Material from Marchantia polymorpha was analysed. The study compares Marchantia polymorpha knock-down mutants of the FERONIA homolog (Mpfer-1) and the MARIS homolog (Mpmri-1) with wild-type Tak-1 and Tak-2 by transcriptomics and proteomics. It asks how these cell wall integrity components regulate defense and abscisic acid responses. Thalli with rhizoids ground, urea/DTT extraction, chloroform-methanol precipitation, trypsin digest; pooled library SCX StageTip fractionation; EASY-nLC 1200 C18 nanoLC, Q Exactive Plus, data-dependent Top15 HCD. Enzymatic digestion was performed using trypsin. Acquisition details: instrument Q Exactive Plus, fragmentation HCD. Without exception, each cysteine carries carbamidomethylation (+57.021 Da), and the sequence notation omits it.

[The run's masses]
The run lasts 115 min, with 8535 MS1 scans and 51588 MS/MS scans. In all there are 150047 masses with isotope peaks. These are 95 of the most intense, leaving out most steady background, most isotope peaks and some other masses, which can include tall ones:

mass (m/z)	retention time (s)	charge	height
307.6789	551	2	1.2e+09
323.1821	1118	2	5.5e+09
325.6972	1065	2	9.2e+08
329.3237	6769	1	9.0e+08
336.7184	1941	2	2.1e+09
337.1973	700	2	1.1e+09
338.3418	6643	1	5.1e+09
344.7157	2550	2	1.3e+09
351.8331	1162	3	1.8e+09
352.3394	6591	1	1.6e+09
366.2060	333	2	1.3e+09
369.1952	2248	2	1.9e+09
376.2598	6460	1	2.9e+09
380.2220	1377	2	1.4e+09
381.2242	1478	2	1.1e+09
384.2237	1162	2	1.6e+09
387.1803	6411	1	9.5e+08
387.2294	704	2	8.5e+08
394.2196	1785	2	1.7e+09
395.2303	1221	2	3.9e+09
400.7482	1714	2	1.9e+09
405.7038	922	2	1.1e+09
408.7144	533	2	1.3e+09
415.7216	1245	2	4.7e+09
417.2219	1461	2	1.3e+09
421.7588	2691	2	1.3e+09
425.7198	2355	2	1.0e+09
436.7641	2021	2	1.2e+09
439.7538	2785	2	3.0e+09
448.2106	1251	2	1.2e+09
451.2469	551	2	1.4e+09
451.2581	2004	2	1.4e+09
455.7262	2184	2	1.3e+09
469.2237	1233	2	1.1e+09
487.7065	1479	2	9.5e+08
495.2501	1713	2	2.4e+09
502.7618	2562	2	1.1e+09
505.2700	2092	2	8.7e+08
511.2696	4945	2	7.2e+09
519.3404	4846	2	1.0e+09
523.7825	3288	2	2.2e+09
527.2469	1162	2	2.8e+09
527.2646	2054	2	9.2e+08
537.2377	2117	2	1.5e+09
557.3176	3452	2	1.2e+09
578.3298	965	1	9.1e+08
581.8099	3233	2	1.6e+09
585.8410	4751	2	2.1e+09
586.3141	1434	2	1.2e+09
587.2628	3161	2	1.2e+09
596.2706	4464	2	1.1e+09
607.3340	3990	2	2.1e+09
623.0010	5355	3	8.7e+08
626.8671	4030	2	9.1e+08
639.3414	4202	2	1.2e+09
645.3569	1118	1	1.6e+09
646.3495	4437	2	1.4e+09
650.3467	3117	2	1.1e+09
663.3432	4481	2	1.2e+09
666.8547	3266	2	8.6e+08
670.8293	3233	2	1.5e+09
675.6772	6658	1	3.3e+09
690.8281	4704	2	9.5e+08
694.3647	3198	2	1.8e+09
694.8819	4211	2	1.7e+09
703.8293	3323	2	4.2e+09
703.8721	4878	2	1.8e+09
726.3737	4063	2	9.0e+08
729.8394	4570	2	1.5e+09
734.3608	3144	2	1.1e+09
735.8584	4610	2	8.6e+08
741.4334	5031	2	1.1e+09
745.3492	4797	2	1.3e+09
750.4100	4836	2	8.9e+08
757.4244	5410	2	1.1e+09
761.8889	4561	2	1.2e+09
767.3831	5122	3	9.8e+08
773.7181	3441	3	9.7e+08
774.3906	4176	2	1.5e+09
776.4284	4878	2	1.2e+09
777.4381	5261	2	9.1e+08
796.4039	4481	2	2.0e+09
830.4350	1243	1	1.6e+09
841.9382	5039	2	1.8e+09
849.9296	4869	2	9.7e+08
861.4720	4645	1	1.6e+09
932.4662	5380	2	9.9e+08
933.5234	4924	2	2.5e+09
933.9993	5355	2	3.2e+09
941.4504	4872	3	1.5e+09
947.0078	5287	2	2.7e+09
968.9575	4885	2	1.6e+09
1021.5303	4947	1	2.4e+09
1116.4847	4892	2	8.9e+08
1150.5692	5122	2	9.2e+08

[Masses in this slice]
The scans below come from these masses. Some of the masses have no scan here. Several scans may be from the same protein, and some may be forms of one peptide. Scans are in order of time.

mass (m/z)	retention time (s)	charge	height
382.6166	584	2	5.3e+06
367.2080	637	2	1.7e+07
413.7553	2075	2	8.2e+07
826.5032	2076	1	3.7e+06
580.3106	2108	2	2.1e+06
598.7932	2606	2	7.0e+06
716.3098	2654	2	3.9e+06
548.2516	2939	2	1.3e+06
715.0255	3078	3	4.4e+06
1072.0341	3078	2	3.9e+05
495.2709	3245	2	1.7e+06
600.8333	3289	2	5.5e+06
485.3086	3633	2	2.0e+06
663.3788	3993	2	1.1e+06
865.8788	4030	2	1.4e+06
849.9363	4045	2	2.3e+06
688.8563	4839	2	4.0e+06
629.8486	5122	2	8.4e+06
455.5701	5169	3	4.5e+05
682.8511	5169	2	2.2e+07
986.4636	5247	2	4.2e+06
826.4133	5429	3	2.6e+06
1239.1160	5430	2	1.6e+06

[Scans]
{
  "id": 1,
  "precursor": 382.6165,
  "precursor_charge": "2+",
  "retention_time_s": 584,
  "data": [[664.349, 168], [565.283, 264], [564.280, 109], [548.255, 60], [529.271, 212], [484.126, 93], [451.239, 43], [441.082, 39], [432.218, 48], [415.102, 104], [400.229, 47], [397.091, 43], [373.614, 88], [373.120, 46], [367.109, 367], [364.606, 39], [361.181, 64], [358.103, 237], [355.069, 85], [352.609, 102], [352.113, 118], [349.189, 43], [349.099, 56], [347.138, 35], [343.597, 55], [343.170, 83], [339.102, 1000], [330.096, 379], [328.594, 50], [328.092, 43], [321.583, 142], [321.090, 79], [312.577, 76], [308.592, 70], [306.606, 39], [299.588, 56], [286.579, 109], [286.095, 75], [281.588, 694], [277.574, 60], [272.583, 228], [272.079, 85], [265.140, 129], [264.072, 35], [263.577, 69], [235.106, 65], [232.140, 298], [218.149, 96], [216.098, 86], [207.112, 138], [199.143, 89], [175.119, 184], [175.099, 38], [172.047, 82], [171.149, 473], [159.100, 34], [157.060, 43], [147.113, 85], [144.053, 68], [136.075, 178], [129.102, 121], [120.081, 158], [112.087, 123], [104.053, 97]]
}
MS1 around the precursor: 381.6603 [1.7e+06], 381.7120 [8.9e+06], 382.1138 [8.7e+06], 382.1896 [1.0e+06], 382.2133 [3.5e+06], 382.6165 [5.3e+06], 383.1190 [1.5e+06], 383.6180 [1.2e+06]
Hits: unknown

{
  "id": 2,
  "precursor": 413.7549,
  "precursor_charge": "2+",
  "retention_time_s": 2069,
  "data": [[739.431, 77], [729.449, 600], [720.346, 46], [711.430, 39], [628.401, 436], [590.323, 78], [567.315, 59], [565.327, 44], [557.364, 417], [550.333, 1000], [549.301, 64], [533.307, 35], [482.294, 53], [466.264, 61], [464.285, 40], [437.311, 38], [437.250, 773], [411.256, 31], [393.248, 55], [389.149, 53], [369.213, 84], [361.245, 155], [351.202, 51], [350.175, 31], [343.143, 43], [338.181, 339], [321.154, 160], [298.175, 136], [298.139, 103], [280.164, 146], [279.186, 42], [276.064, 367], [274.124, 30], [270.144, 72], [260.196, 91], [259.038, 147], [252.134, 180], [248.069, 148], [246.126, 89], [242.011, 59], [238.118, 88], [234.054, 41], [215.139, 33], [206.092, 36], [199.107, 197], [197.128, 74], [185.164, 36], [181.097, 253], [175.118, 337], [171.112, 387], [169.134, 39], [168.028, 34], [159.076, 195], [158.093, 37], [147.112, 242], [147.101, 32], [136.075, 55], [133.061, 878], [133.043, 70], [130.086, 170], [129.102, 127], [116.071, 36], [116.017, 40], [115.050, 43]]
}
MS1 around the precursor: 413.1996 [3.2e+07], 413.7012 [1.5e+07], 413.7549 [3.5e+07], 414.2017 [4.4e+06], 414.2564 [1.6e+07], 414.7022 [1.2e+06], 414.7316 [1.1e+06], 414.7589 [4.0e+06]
Hits: {"PTAPVTIK": "very likely, 90%"}
Annotated peaks: y1 147.11; y2 260.20; y3 361.25; y5 557.36; y5^2 279.19; y6 628.40; y7 729.45; b2 199.11; b3 270.14; b5 466.26; b6 567.32; y1-18 129.10; y1-17 130.09; b2-18 181.10; b3-18 252.13; b6-18 549.30; a2 171.11; internal PVT-18 280.16; internal PVT 298.18; internal TAPV 369.21; internal PVTI 411.26

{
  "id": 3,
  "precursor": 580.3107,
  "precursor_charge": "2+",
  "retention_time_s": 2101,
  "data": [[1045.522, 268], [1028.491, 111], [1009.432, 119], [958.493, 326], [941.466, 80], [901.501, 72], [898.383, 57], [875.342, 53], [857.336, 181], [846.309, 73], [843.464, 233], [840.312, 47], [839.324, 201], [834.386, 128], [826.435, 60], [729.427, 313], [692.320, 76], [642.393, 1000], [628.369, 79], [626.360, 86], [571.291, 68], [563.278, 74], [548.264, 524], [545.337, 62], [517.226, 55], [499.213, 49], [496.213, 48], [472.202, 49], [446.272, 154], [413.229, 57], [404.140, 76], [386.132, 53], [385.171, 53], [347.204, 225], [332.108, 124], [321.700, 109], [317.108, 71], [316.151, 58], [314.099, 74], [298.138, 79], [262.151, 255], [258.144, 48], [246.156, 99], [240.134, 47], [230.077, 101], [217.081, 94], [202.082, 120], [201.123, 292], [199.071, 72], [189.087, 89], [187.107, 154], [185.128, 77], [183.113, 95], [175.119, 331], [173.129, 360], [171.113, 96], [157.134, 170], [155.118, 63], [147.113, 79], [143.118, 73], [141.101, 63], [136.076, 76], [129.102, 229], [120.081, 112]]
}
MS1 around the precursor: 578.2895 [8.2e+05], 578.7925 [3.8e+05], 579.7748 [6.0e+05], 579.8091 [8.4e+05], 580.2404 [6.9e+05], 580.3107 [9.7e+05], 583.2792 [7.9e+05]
Hits: {"LSDNSPVVTAR via the M+1 peak": "near certain, 99%"}
Annotated peaks: y1 175.12; y2 246.16; y3 347.20; y4 446.27; y5 545.34; y6 642.39; y6^2 321.70; y7 729.43; y8 843.46; y9 958.49; y10 1045.52; b2 201.12; b3 316.15; b5 517.23; y8-17 826.44; y8-18^2 413.23; y9-17 941.47; y10-17 1028.49; b2-18 183.11; b3-18 298.14; b5-18 499.21; a2 173.13; prec-17^2 571.29; internal NS 202.08; internal DN 230.08; internal SDN 317.11; internal SDNS 404.14

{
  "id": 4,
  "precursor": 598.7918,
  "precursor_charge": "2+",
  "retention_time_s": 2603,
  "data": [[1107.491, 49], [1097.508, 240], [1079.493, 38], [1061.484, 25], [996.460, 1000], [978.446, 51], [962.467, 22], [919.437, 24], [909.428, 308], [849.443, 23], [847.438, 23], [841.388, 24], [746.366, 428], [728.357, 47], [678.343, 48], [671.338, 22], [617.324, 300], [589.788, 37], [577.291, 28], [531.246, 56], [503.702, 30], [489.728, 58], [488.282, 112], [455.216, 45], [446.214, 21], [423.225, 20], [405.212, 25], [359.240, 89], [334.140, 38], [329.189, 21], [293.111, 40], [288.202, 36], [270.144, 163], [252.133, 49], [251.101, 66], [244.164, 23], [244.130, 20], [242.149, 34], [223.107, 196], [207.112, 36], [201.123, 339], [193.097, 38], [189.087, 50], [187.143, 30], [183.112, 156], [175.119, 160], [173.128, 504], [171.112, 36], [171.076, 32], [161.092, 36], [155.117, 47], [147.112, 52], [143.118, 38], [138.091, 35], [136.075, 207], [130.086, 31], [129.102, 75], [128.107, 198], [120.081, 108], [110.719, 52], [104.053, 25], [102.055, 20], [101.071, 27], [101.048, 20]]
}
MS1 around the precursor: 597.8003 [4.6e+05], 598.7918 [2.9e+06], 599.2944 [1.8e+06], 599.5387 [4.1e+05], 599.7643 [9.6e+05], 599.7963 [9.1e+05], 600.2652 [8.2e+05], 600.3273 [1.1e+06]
Hits: {"VTSYEEEALR": "near certain, 99%"}
Annotated peaks: y1 175.12; y2 288.20; y3 359.24; y4 488.28; y5 617.32; y6 746.37; y7 909.43; y7^2 455.22; y8 996.46; y9 1097.51; b2 201.12; y6-18 728.36; y7-18^2 446.21; y8-18 978.45; y8-18^2 489.73; y9-18 1079.49; b2-18 183.11; b3-18 270.14; a2 173.13; prec-18^2 589.79; internal TS-28 161.09; internal TS-18 171.08; internal TS 189.09; internal SY-28 223.11; internal SY 251.10; internal YE 293.11; immonium E 102.06; immonium Y 136.08

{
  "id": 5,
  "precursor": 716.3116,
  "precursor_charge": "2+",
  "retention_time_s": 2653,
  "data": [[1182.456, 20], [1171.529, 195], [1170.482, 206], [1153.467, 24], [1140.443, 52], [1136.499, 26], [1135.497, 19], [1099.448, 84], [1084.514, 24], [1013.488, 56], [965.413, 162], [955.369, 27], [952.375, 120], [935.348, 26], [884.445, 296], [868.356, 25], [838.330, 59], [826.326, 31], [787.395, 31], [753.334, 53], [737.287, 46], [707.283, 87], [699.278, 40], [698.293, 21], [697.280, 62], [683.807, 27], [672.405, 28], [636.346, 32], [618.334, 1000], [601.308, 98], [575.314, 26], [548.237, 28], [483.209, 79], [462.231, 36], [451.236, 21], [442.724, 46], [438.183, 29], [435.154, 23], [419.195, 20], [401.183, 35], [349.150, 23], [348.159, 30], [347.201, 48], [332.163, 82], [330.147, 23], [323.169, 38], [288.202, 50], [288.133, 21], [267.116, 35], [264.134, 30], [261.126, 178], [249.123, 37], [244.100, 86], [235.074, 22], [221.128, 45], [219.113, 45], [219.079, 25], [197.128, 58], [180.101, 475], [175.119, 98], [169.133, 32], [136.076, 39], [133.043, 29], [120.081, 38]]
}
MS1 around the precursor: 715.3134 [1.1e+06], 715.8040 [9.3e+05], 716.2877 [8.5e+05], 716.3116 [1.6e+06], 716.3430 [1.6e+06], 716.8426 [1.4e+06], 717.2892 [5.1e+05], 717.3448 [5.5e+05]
Hits: {"LM(ox)AFNTCDDATR via the M+1 peak": "very likely, 90%"}
Annotated peaks: y1 175.12; y3 347.20; y4 462.23; y6 737.29; y7 838.33; y8 952.38; y9 1099.45; y10 1170.48; b2 261.13; b3 332.16; y8-17 935.35; b2-64 197.13; prec-64^2 683.81; immonium F 120.08; immonium C(cam) 133.04

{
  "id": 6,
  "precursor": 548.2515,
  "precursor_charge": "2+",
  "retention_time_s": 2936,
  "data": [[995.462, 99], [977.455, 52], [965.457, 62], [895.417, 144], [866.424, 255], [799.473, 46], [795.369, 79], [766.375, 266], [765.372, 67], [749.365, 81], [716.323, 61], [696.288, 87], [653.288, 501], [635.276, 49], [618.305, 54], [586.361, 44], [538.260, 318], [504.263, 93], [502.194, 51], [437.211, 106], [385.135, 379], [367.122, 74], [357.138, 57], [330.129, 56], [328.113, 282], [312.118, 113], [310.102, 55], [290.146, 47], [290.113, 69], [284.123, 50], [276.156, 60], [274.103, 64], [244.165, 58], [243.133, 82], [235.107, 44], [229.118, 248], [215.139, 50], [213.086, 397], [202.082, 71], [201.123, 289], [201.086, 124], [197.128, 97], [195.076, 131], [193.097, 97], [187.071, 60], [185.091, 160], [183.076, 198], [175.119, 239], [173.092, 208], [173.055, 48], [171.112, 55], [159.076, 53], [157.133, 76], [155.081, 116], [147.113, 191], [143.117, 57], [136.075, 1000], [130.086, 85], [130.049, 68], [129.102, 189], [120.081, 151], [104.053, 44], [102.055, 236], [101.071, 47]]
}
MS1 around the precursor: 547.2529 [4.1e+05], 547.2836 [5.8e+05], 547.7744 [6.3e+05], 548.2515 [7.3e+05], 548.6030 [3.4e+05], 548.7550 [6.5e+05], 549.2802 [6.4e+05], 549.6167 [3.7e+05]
Hits: {"EAELDTFDR": "near certain, 99%"}
Annotated peaks: y1 175.12; y2 290.15; y3 437.21; y4 538.26; y5 653.29; y6 766.38; y7 895.42; b2 201.09; b3 330.13; y5-18 635.28; b2-18 183.08; b3-18 312.12; a1 102.06; a2 173.09; immonium F 120.08

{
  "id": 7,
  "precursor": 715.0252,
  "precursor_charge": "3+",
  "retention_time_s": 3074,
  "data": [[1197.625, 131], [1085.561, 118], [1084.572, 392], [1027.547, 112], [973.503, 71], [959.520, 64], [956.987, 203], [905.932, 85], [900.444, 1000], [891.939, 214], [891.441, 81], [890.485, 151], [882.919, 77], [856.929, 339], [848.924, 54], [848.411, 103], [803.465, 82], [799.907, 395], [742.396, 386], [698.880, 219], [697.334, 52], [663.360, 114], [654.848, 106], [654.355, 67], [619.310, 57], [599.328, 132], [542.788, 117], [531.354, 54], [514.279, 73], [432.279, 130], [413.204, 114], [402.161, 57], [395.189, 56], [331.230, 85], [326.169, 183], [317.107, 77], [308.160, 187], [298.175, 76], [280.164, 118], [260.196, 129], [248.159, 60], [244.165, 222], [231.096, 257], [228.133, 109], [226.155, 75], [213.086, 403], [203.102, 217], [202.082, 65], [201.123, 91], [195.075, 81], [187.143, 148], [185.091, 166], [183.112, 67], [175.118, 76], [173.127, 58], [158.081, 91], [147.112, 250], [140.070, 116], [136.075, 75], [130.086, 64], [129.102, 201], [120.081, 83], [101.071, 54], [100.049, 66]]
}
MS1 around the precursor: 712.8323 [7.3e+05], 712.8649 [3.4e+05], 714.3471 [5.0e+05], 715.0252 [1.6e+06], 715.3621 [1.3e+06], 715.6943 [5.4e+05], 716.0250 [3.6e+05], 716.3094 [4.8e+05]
Hits: {"ETISNDSAQIGHSSGQVTALK": "near certain, 99%"}
Annotated peaks: y1 147.11; y2 260.20; y3 331.23; y4 432.28; y5 531.35; y8 803.47; y9 890.49; y10 1027.55; y10^2 514.28; y11 1084.57; y11^2 542.79; y12^2 599.33; y13^2 663.36; y14^2 698.88; y15^2 742.40; y16^2 799.91; y17^2 856.93; y18^2 900.44; y19^2 956.99; b2 231.10; y1-18 129.10; y1-17 130.09; y13-18^2 654.36; y13-17^2 654.85; y17-17^2 848.41; y18-18^2 891.44; y18-17^2 891.94; b2-18 213.09; b3-18 326.17; b4-18 413.20; a2 203.10; internal IS-28 173.13; internal IS-18 183.11; internal IS 201.12; internal SN 202.08; internal QV 228.13; internal SND 317.11; internal DSAQ 402.16; immonium Q 101.07

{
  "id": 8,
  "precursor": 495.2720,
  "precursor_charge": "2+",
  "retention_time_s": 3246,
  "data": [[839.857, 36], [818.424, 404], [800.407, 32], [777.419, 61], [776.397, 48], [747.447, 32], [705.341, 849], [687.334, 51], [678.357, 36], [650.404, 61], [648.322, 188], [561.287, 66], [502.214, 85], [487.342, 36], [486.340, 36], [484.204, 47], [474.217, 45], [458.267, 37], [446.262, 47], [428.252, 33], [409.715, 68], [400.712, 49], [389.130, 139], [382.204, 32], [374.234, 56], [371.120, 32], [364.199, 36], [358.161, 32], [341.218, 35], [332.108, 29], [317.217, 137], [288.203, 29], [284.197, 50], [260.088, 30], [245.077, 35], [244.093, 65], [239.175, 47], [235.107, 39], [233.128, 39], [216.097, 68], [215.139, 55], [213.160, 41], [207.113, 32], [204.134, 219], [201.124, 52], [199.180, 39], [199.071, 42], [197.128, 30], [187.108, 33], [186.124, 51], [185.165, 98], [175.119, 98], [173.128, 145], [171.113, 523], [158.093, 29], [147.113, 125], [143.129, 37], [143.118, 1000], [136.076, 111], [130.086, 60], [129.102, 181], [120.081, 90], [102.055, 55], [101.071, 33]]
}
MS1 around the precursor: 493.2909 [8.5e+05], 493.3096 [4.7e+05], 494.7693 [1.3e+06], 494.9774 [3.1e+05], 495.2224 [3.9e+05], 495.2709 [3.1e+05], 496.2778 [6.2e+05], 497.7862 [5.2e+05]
Hits: {"GLLGSDEIGK via the M+1 peak": "near certain, 99%"}
Annotated peaks: y1 147.11; y2 204.13; y3 317.22; y4 446.26; y5 561.29; y6 648.32; y7 705.34; y8 818.42; y8^2 409.72; b2 171.11; b3 284.20; b4 341.22; b5 428.25; y1-18 129.10; y1-17 130.09; y2-18 186.12; y2-17 187.11; y7-18 687.33; y8-18 800.41; y8-18^2 400.71; a2 143.12; internal DE 245.08; internal GSD 260.09; internal SDE 332.11; internal DEI 358.16; internal GSDE 389.13; immonium E 102.06

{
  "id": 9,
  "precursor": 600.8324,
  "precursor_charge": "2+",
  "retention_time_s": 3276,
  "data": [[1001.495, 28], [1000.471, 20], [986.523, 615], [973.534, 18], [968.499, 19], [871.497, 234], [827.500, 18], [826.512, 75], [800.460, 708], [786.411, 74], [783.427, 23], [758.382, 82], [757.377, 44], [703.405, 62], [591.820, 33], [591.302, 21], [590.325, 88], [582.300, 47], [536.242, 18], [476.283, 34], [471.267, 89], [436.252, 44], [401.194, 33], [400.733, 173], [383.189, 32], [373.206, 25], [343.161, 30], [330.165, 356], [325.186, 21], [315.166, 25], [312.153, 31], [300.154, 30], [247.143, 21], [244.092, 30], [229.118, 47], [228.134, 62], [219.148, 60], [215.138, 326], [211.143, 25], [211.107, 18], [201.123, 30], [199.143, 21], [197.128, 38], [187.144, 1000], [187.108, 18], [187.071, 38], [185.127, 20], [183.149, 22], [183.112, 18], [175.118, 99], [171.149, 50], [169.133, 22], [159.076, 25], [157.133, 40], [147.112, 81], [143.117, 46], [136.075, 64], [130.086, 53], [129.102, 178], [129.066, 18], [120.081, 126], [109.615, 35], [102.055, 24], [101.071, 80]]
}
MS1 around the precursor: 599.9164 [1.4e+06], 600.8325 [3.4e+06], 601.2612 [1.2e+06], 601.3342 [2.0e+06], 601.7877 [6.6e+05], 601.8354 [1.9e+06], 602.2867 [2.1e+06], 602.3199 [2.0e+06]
Hits: {"TLDAPLNTTVR": "near certain, 99%"}
Annotated peaks: y1 175.12; y4 476.28; y5 590.33; y6 703.41; y7 800.46; y7^2 400.73; y8 871.50; y8^2 436.25; y9 986.52; b2 215.14; b3 330.17; y7-17 783.43; b2-18 197.13; b3-18 312.15; b4-18 383.19; a2 187.14; prec-18^2 591.82; internal DA-28 159.08; internal TV-18 183.11; internal PL-28 183.15; internal DA 187.07; internal TV 201.12; internal PL 211.14; internal LN 228.13; internal LD 229.12; internal LDA 300.15; internal PLN 325.19

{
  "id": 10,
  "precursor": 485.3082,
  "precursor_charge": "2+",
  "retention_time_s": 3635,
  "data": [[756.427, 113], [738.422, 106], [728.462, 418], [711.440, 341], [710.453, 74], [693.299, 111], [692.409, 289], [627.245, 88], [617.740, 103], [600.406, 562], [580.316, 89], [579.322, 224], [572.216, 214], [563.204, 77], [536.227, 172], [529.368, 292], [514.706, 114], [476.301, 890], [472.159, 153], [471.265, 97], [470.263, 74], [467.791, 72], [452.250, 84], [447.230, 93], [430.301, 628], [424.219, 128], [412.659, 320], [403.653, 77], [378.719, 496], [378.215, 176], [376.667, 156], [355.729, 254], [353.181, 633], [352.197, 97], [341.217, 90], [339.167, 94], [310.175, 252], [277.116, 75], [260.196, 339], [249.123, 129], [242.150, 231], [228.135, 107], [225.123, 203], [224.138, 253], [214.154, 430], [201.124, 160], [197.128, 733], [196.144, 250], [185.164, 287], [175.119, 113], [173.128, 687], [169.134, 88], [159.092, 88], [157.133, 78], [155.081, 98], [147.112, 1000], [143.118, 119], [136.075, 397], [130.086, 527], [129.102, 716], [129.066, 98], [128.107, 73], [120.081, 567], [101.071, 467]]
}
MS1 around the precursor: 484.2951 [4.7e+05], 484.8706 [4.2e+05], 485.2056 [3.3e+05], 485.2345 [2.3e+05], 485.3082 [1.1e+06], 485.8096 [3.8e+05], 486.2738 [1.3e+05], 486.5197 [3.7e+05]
Hits: {"QLQAVGLIK": "near certain, 99%"}
Annotated peaks: y1 147.11; y2 260.20; y4 430.30; y5 529.37; y6 600.41; y7 728.46; b2 242.15; y1-18 129.10; y1-17 130.09; y7-17 711.44; b2-18 224.14; b2-17 225.12; b3-18 352.20; b3-17 353.18; b4-17 424.22; b6-18 579.32; b7-18 692.41; a1 101.07; a2 214.15; prec-18^2 476.30; internal AVG 228.14; internal AVGL 341.22

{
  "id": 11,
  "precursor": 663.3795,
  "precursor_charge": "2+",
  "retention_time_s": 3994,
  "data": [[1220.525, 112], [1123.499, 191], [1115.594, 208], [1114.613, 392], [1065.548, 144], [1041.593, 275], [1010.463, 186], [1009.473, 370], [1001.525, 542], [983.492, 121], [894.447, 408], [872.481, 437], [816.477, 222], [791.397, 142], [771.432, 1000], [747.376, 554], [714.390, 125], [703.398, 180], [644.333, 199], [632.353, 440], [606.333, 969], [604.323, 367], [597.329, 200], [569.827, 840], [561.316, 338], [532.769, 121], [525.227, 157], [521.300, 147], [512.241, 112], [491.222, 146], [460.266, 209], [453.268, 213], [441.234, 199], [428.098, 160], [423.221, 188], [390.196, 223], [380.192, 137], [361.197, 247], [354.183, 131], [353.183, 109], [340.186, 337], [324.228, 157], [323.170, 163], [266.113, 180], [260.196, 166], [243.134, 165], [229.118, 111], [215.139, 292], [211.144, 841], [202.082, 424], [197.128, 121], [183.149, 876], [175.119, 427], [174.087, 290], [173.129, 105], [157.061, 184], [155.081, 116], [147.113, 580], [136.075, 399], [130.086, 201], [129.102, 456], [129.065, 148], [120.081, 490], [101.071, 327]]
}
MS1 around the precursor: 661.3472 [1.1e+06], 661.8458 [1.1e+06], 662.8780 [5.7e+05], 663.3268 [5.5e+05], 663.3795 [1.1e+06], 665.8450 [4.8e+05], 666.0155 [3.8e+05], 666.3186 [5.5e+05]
Hits: {"LPLETPNGSGVIK via the M+1 peak": "near certain, 99%"}
Annotated peaks: y1 147.11; y2 260.20; y8 771.43; y9 872.48; y10 1001.53; y11 1114.61; y12^2 606.33; b2 211.14; b3 324.23; b4 453.27; b11 1065.55; y1-18 129.10; y1-17 130.09; y12-18^2 597.33; a2 183.15; internal GSG 202.08; internal PLE 340.19; internal PLET 441.23

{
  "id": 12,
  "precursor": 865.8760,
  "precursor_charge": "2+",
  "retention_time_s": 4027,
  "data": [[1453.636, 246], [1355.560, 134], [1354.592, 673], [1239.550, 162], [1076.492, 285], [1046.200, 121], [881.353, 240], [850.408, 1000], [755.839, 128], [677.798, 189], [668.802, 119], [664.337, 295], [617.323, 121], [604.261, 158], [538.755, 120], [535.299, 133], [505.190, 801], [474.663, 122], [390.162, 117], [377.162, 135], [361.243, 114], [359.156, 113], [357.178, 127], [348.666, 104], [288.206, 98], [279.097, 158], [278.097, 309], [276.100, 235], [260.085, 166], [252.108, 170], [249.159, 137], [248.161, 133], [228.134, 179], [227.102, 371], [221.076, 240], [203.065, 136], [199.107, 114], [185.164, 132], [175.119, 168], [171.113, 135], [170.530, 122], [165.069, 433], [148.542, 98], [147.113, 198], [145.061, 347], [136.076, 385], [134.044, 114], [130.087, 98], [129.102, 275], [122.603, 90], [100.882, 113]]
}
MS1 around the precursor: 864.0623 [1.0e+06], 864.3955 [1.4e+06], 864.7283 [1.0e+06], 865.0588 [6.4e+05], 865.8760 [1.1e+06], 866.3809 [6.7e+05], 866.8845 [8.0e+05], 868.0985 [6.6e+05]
Hits: {"GGHLGLEGEPEYDVGSD": "near certain, 99%"}
Annotated peaks: y1 134.04; y2 221.08; y3 278.10; y4 377.16; y8 881.35; b3 252.11; b6 535.30; b7 664.34; b9 850.41; b11 1076.49; b11^2 538.76; b12 1239.55; b13 1354.59; b13^2 677.80; b14 1453.64; b15^2 755.84; y2-18 203.07; y3-18 260.09; y4-18 359.16; b13-18^2 668.80; internal GS 145.06; internal LG 171.11; internal EP-28 199.11; internal EP 227.10; internal YD 279.10; internal GLEG 357.18; internal PEY 390.16; internal PEYD 505.19; internal PEYDV 604.26; immonium Y 136.08

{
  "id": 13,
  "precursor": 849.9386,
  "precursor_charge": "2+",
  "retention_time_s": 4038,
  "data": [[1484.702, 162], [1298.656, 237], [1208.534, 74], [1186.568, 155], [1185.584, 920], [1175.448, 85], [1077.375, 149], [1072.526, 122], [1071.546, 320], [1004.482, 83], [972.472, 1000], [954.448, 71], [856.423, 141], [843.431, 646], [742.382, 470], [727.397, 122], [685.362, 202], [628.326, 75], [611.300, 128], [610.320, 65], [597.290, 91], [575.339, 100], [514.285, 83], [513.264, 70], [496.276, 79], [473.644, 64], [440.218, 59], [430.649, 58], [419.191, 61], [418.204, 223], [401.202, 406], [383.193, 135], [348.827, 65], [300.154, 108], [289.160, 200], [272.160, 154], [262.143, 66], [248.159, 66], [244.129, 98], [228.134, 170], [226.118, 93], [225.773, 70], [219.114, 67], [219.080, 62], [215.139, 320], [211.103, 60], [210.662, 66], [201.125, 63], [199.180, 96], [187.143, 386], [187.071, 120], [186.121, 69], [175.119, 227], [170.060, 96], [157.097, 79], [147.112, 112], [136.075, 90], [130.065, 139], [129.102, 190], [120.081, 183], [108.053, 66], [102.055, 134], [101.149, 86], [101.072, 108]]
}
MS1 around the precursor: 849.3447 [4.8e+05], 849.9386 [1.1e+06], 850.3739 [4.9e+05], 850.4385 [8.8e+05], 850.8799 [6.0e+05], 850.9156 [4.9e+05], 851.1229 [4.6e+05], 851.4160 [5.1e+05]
Hits: {"TLGEINVETGPAVENR": "near certain, 99%"}
Annotated peaks: y1 175.12; y2 289.16; y3 418.20; y6 685.36; y7 742.38; y8 843.43; y9 972.47; y10 1071.55; y11 1185.58; y12 1298.66; b2 215.14; b3 272.16; b4 401.20; b5 514.29; b6 628.33; b7 727.40; b4-18 383.19; b5-18 496.28; b6-18 610.32; b6-17 611.30; a2 187.14; internal GE 187.07; internal GPA 226.12; internal IN 228.13; internal LGE 300.15; immonium E 102.06

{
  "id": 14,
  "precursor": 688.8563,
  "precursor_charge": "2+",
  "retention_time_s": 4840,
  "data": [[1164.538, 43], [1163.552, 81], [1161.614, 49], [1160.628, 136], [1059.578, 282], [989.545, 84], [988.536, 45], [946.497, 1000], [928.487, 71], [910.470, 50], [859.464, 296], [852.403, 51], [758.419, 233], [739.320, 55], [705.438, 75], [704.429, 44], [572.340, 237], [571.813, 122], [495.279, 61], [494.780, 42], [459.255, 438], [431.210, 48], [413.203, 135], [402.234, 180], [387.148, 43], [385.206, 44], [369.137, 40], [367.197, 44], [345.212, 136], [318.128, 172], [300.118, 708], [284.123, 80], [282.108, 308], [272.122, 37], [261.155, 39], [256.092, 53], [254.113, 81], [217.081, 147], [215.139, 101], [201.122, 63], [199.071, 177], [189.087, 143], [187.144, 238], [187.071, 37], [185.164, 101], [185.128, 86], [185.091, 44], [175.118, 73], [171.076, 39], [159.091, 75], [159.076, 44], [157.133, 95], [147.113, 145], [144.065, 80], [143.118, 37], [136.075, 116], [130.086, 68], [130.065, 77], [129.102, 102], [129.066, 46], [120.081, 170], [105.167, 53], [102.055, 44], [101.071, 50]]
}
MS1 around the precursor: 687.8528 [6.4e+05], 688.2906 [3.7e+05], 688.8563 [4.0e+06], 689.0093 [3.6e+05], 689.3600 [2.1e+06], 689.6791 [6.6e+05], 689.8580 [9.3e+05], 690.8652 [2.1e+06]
Hits: {"DTTLSTWLGGPTK": "near certain, 99%"}
Annotated peaks: y1 147.11; y3 345.21; y4 402.23; y5 459.26; y6 572.34; y7 758.42; y8 859.46; y9 946.50; y10 1059.58; y11 1160.63; b2 217.08; b3 318.13; b4 431.21; y1-18 129.10; y1-17 130.09; y4-17 385.21; y9-18 928.49; y11-18^2 571.81; b2-18 199.07; b3-18 300.12; b4-18 413.20; a2 189.09; internal TL-28 187.14; internal LS 201.12; internal TL 215.14; immonium W 159.09

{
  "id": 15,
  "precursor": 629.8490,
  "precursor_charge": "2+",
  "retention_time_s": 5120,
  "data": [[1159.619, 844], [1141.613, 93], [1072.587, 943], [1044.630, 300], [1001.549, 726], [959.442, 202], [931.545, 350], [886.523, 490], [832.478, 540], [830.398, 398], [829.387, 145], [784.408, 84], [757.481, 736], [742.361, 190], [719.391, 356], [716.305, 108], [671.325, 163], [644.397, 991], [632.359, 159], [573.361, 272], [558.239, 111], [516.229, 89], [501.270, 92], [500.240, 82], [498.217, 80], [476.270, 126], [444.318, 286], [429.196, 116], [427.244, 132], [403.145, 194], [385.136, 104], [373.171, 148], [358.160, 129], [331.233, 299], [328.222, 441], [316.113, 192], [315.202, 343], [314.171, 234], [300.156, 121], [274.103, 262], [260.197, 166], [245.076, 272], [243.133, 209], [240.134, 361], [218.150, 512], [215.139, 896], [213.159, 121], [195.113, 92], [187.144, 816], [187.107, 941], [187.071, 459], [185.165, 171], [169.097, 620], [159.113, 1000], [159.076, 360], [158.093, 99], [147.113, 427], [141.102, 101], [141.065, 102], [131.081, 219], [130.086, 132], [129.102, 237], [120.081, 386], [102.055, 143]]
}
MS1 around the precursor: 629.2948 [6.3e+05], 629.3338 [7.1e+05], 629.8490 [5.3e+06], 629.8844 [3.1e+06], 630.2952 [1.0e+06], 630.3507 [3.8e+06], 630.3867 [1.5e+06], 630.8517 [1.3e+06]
Hits: {"VSADELAELIAK": "near certain, 99%"}
Annotated peaks: y1 147.11; y2 218.15; y3 331.23; y4 444.32; y5 573.36; y6 644.40; y7 757.48; y8 886.52; y9 1001.55; y10 1072.59; y11 1159.62; b2 187.11; b4 373.17; y1-18 129.10; y1-17 130.09; y11-18 1141.61; b2-18 169.10; b3-18 240.13; a2 159.11; internal SA-28 131.08; internal SA-18 141.07; internal SA 159.08; internal AD 187.07; internal EL 243.13; internal DE 245.08; internal SAD 274.10; internal ELA 314.17; internal ADE 316.11; internal DEL 358.16; internal SADE 403.15; internal ADEL 429.20; immonium E 102.06
Probably co-isolated: TLLVLSGVTDLK/2 at m/z 629.88, with b2 215.14; y2 260.20; b3 328.22; y4 476.27; y6 632.36; y7 719.39; y8 832.48; y9 931.55; y10 1044.63

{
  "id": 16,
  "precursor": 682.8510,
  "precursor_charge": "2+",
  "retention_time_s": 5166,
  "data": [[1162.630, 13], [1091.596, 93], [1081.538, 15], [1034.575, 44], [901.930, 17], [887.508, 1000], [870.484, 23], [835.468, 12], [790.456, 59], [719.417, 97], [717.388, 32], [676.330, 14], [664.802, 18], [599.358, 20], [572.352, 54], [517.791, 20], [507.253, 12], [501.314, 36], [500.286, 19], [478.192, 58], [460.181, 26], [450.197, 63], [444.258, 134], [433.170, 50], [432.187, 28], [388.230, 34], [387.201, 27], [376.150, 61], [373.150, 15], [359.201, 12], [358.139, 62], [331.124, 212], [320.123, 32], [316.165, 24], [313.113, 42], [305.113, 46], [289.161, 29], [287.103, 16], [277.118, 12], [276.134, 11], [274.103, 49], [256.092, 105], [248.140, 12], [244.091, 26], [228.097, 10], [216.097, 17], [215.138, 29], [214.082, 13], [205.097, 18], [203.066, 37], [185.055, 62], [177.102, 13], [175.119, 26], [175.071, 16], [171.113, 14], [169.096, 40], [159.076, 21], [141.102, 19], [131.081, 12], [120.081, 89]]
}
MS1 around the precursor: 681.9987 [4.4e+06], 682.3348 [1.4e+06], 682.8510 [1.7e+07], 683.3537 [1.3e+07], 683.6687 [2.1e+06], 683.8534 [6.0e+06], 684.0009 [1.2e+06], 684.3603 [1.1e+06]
Hits: {"DSAGFPAFALVNR": "near certain, 99%"}
Annotated peaks: y1 175.12; y2 289.16; y3 388.23; y4 501.31; y5 572.35; y6 719.42; y7 790.46; y8 887.51; y8^2 444.26; y9 1034.58; y9^2 517.79; y10 1091.60; y11 1162.63; b2 203.07; b3 274.10; b4 331.12; b5 478.19; y8-17 870.48; b2-18 185.06; b3-18 256.09; b4-18 313.11; b5-18 460.18; a2 175.07; a5 450.20; internal SA-28 131.08; internal PA-28 141.10; internal SA 159.08; internal PA 169.10; internal GF-28 177.10; internal GF 205.10; internal SAG 216.10; internal AGF 276.13; internal FPA 316.17; internal PAFA 387.20; internal PAFAL 500.29; internal PAFALV 599.36; immonium F 120.08

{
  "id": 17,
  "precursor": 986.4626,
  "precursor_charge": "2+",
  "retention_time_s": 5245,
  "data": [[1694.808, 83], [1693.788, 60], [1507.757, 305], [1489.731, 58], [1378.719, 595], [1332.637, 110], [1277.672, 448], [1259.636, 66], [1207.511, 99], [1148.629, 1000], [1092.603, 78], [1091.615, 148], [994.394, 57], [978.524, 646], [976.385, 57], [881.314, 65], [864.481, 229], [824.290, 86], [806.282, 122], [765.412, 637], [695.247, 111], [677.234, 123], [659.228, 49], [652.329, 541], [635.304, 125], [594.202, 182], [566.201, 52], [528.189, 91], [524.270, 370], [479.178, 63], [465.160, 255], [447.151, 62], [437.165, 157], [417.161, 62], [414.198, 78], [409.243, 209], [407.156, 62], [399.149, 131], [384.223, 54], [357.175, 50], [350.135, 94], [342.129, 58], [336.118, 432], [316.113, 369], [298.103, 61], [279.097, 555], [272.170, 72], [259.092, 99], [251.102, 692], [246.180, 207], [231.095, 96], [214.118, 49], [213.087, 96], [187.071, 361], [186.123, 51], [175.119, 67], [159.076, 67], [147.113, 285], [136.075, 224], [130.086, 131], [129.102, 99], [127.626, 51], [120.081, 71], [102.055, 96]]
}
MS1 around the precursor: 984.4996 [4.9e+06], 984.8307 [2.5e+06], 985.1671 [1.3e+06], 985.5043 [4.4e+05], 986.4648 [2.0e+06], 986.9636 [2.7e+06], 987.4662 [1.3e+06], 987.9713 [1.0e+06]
Hits: {"DYGEETEGLNVIQDYVK": "near certain, 99%"}
Annotated peaks: y1 147.11; y2 246.18; y3 409.24; y4 524.27; y5 652.33; y6 765.41; y7 864.48; y8 978.52; y9 1091.62; y10 1148.63; y11 1277.67; y12 1378.72; y13 1507.76; b2 279.10; b3 336.12; b4 465.16; b5 594.20; b6 695.25; b7 824.29; b8 881.31; b9 994.39; b11 1207.51; y1-18 129.10; y1-17 130.09; y5-17 635.30; b4-18 447.15; b6-18 677.23; b7-18 806.28; b9-18 976.39; a2 251.10; a4 437.17; internal GE-28 159.08; internal NV-28 186.12; internal GE 187.07; internal ET-18 213.09; internal NV 214.12; internal ET 231.10; internal EE 259.09; internal GEE-18 298.10; internal GEE 316.11; internal YGE 350.14; internal IQD 357.18; internal GLNV 384.22; internal QDY 407.16; internal EGLN 414.20; internal GEET 417.16; internal YGEE 479.18; immonium E 102.06; immonium Y 136.08

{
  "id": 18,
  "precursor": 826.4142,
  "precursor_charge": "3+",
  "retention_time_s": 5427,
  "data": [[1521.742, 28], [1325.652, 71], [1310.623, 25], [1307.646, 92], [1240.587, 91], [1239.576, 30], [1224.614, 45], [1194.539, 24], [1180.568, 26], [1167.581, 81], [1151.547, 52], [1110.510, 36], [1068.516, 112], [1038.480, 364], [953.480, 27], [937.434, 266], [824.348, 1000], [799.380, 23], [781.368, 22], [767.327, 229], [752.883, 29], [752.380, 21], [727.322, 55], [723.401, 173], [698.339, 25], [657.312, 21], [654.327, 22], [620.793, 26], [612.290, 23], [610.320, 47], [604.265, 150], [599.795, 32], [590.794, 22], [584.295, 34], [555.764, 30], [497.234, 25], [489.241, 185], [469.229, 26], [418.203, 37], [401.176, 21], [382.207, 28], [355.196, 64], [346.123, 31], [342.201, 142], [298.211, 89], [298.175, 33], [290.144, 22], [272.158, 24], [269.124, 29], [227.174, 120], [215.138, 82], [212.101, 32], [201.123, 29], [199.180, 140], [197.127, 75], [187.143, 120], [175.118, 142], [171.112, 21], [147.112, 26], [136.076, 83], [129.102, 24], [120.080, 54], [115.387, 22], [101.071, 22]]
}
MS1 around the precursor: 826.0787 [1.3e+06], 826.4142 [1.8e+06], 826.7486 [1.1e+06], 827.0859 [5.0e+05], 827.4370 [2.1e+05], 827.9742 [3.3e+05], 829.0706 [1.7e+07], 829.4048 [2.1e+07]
Hits: {"LLDPNGLTEDVGTITLGYDAQDR via the M+1 peak": "near certain, 99%"}
Annotated peaks: y1 175.12; y2 290.14; y3 418.20; y4 489.24; y5 604.27; y6 767.33; y7 824.35; y8 937.43; y9 1038.48; b2 227.17; b3 342.20; b6 610.32; b7 723.40; b9 953.48; b10 1068.52; b11 1167.58; b12 1224.61; b13 1325.65; y3-17 401.18; b13-18 1307.65; a2 199.18; internal GL 171.11; internal LT-28 187.14; internal LT-18 197.13; internal PN 212.10; internal LT 215.14; internal PNG 269.12; internal GLT 272.16; internal TED 346.12; internal PNGL 382.21; immonium Q 101.07; immonium Y 136.08

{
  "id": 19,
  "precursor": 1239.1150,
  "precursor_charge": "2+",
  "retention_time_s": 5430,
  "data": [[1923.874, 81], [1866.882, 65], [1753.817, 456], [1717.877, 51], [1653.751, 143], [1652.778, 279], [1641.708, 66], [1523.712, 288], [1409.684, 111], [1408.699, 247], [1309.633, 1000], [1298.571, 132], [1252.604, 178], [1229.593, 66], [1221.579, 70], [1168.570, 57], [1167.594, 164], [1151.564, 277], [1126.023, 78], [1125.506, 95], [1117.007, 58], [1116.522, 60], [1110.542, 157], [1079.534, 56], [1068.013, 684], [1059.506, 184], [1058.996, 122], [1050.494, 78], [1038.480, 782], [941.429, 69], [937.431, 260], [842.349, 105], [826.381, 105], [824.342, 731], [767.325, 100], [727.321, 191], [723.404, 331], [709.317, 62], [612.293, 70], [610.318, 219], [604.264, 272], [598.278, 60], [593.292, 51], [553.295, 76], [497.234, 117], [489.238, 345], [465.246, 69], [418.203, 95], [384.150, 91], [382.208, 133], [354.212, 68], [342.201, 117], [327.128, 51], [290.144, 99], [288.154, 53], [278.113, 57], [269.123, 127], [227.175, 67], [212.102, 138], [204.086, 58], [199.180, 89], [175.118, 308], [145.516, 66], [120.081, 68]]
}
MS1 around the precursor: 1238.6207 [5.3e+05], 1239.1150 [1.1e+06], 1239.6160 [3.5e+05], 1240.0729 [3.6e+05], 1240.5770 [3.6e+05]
Hits: {"LLDPNGLTEDVGTITLGYDAQDR via the M+1 peak": "near certain, 99%"}
Annotated peaks: y1 175.12; y2 290.14; y3 418.20; y4 489.24; y5 604.26; y6 767.33; y7 824.34; y8 937.43; y9 1038.48; y10 1151.56; y11 1252.60; y12 1309.63; y13 1408.70; y14 1523.71; y15 1652.78; y16 1753.82; y17 1866.88; y20^2 1068.01; b2 227.18; b3 342.20; b5 553.30; b6 610.32; b7 723.40; b11 1167.59; y20-18^2 1059.00; y20-17^2 1059.51; y21-18^2 1116.52; y21-17^2 1117.01; b6-17 593.29; b10-18 1050.49; a2 199.18; prec-18^2 1229.59; internal PN 212.10; internal PNG 269.12; internal DPN 327.13; internal PNGL 382.21; internal DPNG 384.15; internal PNGLTE 612.29

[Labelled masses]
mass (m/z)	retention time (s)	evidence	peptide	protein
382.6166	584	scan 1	no label	-
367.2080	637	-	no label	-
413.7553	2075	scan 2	PTAPVTIK	-
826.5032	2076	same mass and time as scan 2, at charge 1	PTAPVTIK	-
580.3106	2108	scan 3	LSDNSPVVTAR via the M+1 peak	LisH domain-containing protein (A0AAF6BVZ2)
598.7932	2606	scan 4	VTSYEEEALR	RING-type domain-containing protein (A0A176WLH1)
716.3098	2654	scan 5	LM(ox)AFNTCDDATR via the M+1 peak	PSD2
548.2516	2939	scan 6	EAELDTFDR	RING-type domain-containing protein (A0A176WLH1)
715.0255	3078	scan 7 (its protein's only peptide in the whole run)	ETISNDSAQIGHSSGQVTALK	Dirigent protein (A0A176W4F6) (rests on one peptide)
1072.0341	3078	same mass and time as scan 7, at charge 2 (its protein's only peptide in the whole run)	ETISNDSAQIGHSSGQVTALK	Dirigent protein (A0A176W4F6) (rests on one peptide)
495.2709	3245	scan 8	GLLGSDEIGK via the M+1 peak	PSD2
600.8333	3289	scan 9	TLDAPLNTTVR	LisH domain-containing protein (A0AAF6BVZ2)
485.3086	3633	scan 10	QLQAVGLIK	UDP-3-O-acyl-N-acetylglucosamine deacetylase (A0A176W760)
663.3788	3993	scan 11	LPLETPNGSGVIK via the M+1 peak	LisH domain-containing protein (A0AAF6BVZ2)
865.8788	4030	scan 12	GGHLGLEGEPEYDVGSD	PSD2
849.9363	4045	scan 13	TLGEINVETGPAVENR	LisH domain-containing protein (A0AAF6BVZ2)
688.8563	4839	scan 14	DTTLSTWLGGPTK	UDP-3-O-acyl-N-acetylglucosamine deacetylase (A0A176W760)
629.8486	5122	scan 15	VSADELAELIAK	PSD2
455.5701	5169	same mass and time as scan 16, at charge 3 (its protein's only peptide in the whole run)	DSAGFPAFALVNR	Uncharacterized protein (A0A176WQB0) (rests on one peptide)
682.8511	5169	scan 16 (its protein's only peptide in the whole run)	DSAGFPAFALVNR	Uncharacterized protein (A0A176WQB0) (rests on one peptide)
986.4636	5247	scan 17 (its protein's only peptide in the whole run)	DYGEETEGLNVIQDYVK	40S ribosomal protein S12 (A0A176VQY8) (rests on one peptide)
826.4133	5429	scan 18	LLDPNGLTEDVGTITLGYDAQDR via the M+1 peak	PSD2
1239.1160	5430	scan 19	LLDPNGLTEDVGTITLGYDAQDR via the M+1 peak	PSD2

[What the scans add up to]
- Scans 3, 9, 11 and 13: 4 peptides of LisH domain-containing protein (Mp_7g04090, A0AAF6BVZ2). These scans cover residues 240-255, 1375-1387, 1581-1591 and 1763-1773 of its 2068 residues.
- Scans 4 and 6: 2 peptides of RING-type domain-containing protein (AXG93_1913s1880, A0A176WLH1). These scans cover residues 105-113 and 144-153 of its 309 residues.
- Scans 5, 8, 12, 15, 18 and 19: 5 peptides of Phosphatidylserine decarboxylase proenzyme 2 (PSD2, A0A2R6WR80). These scans cover residues 163-185, 244-255, 461-472, 484-493 and 682-698 of its 698 residues.
- Scans 10 and 14: 2 peptides of UDP-3-O-acyl-N-acetylglucosamine deacetylase (AXG93_2175s1470, A0A176W760). These scans cover residues 103-115 and 251-259 of its 336 residues.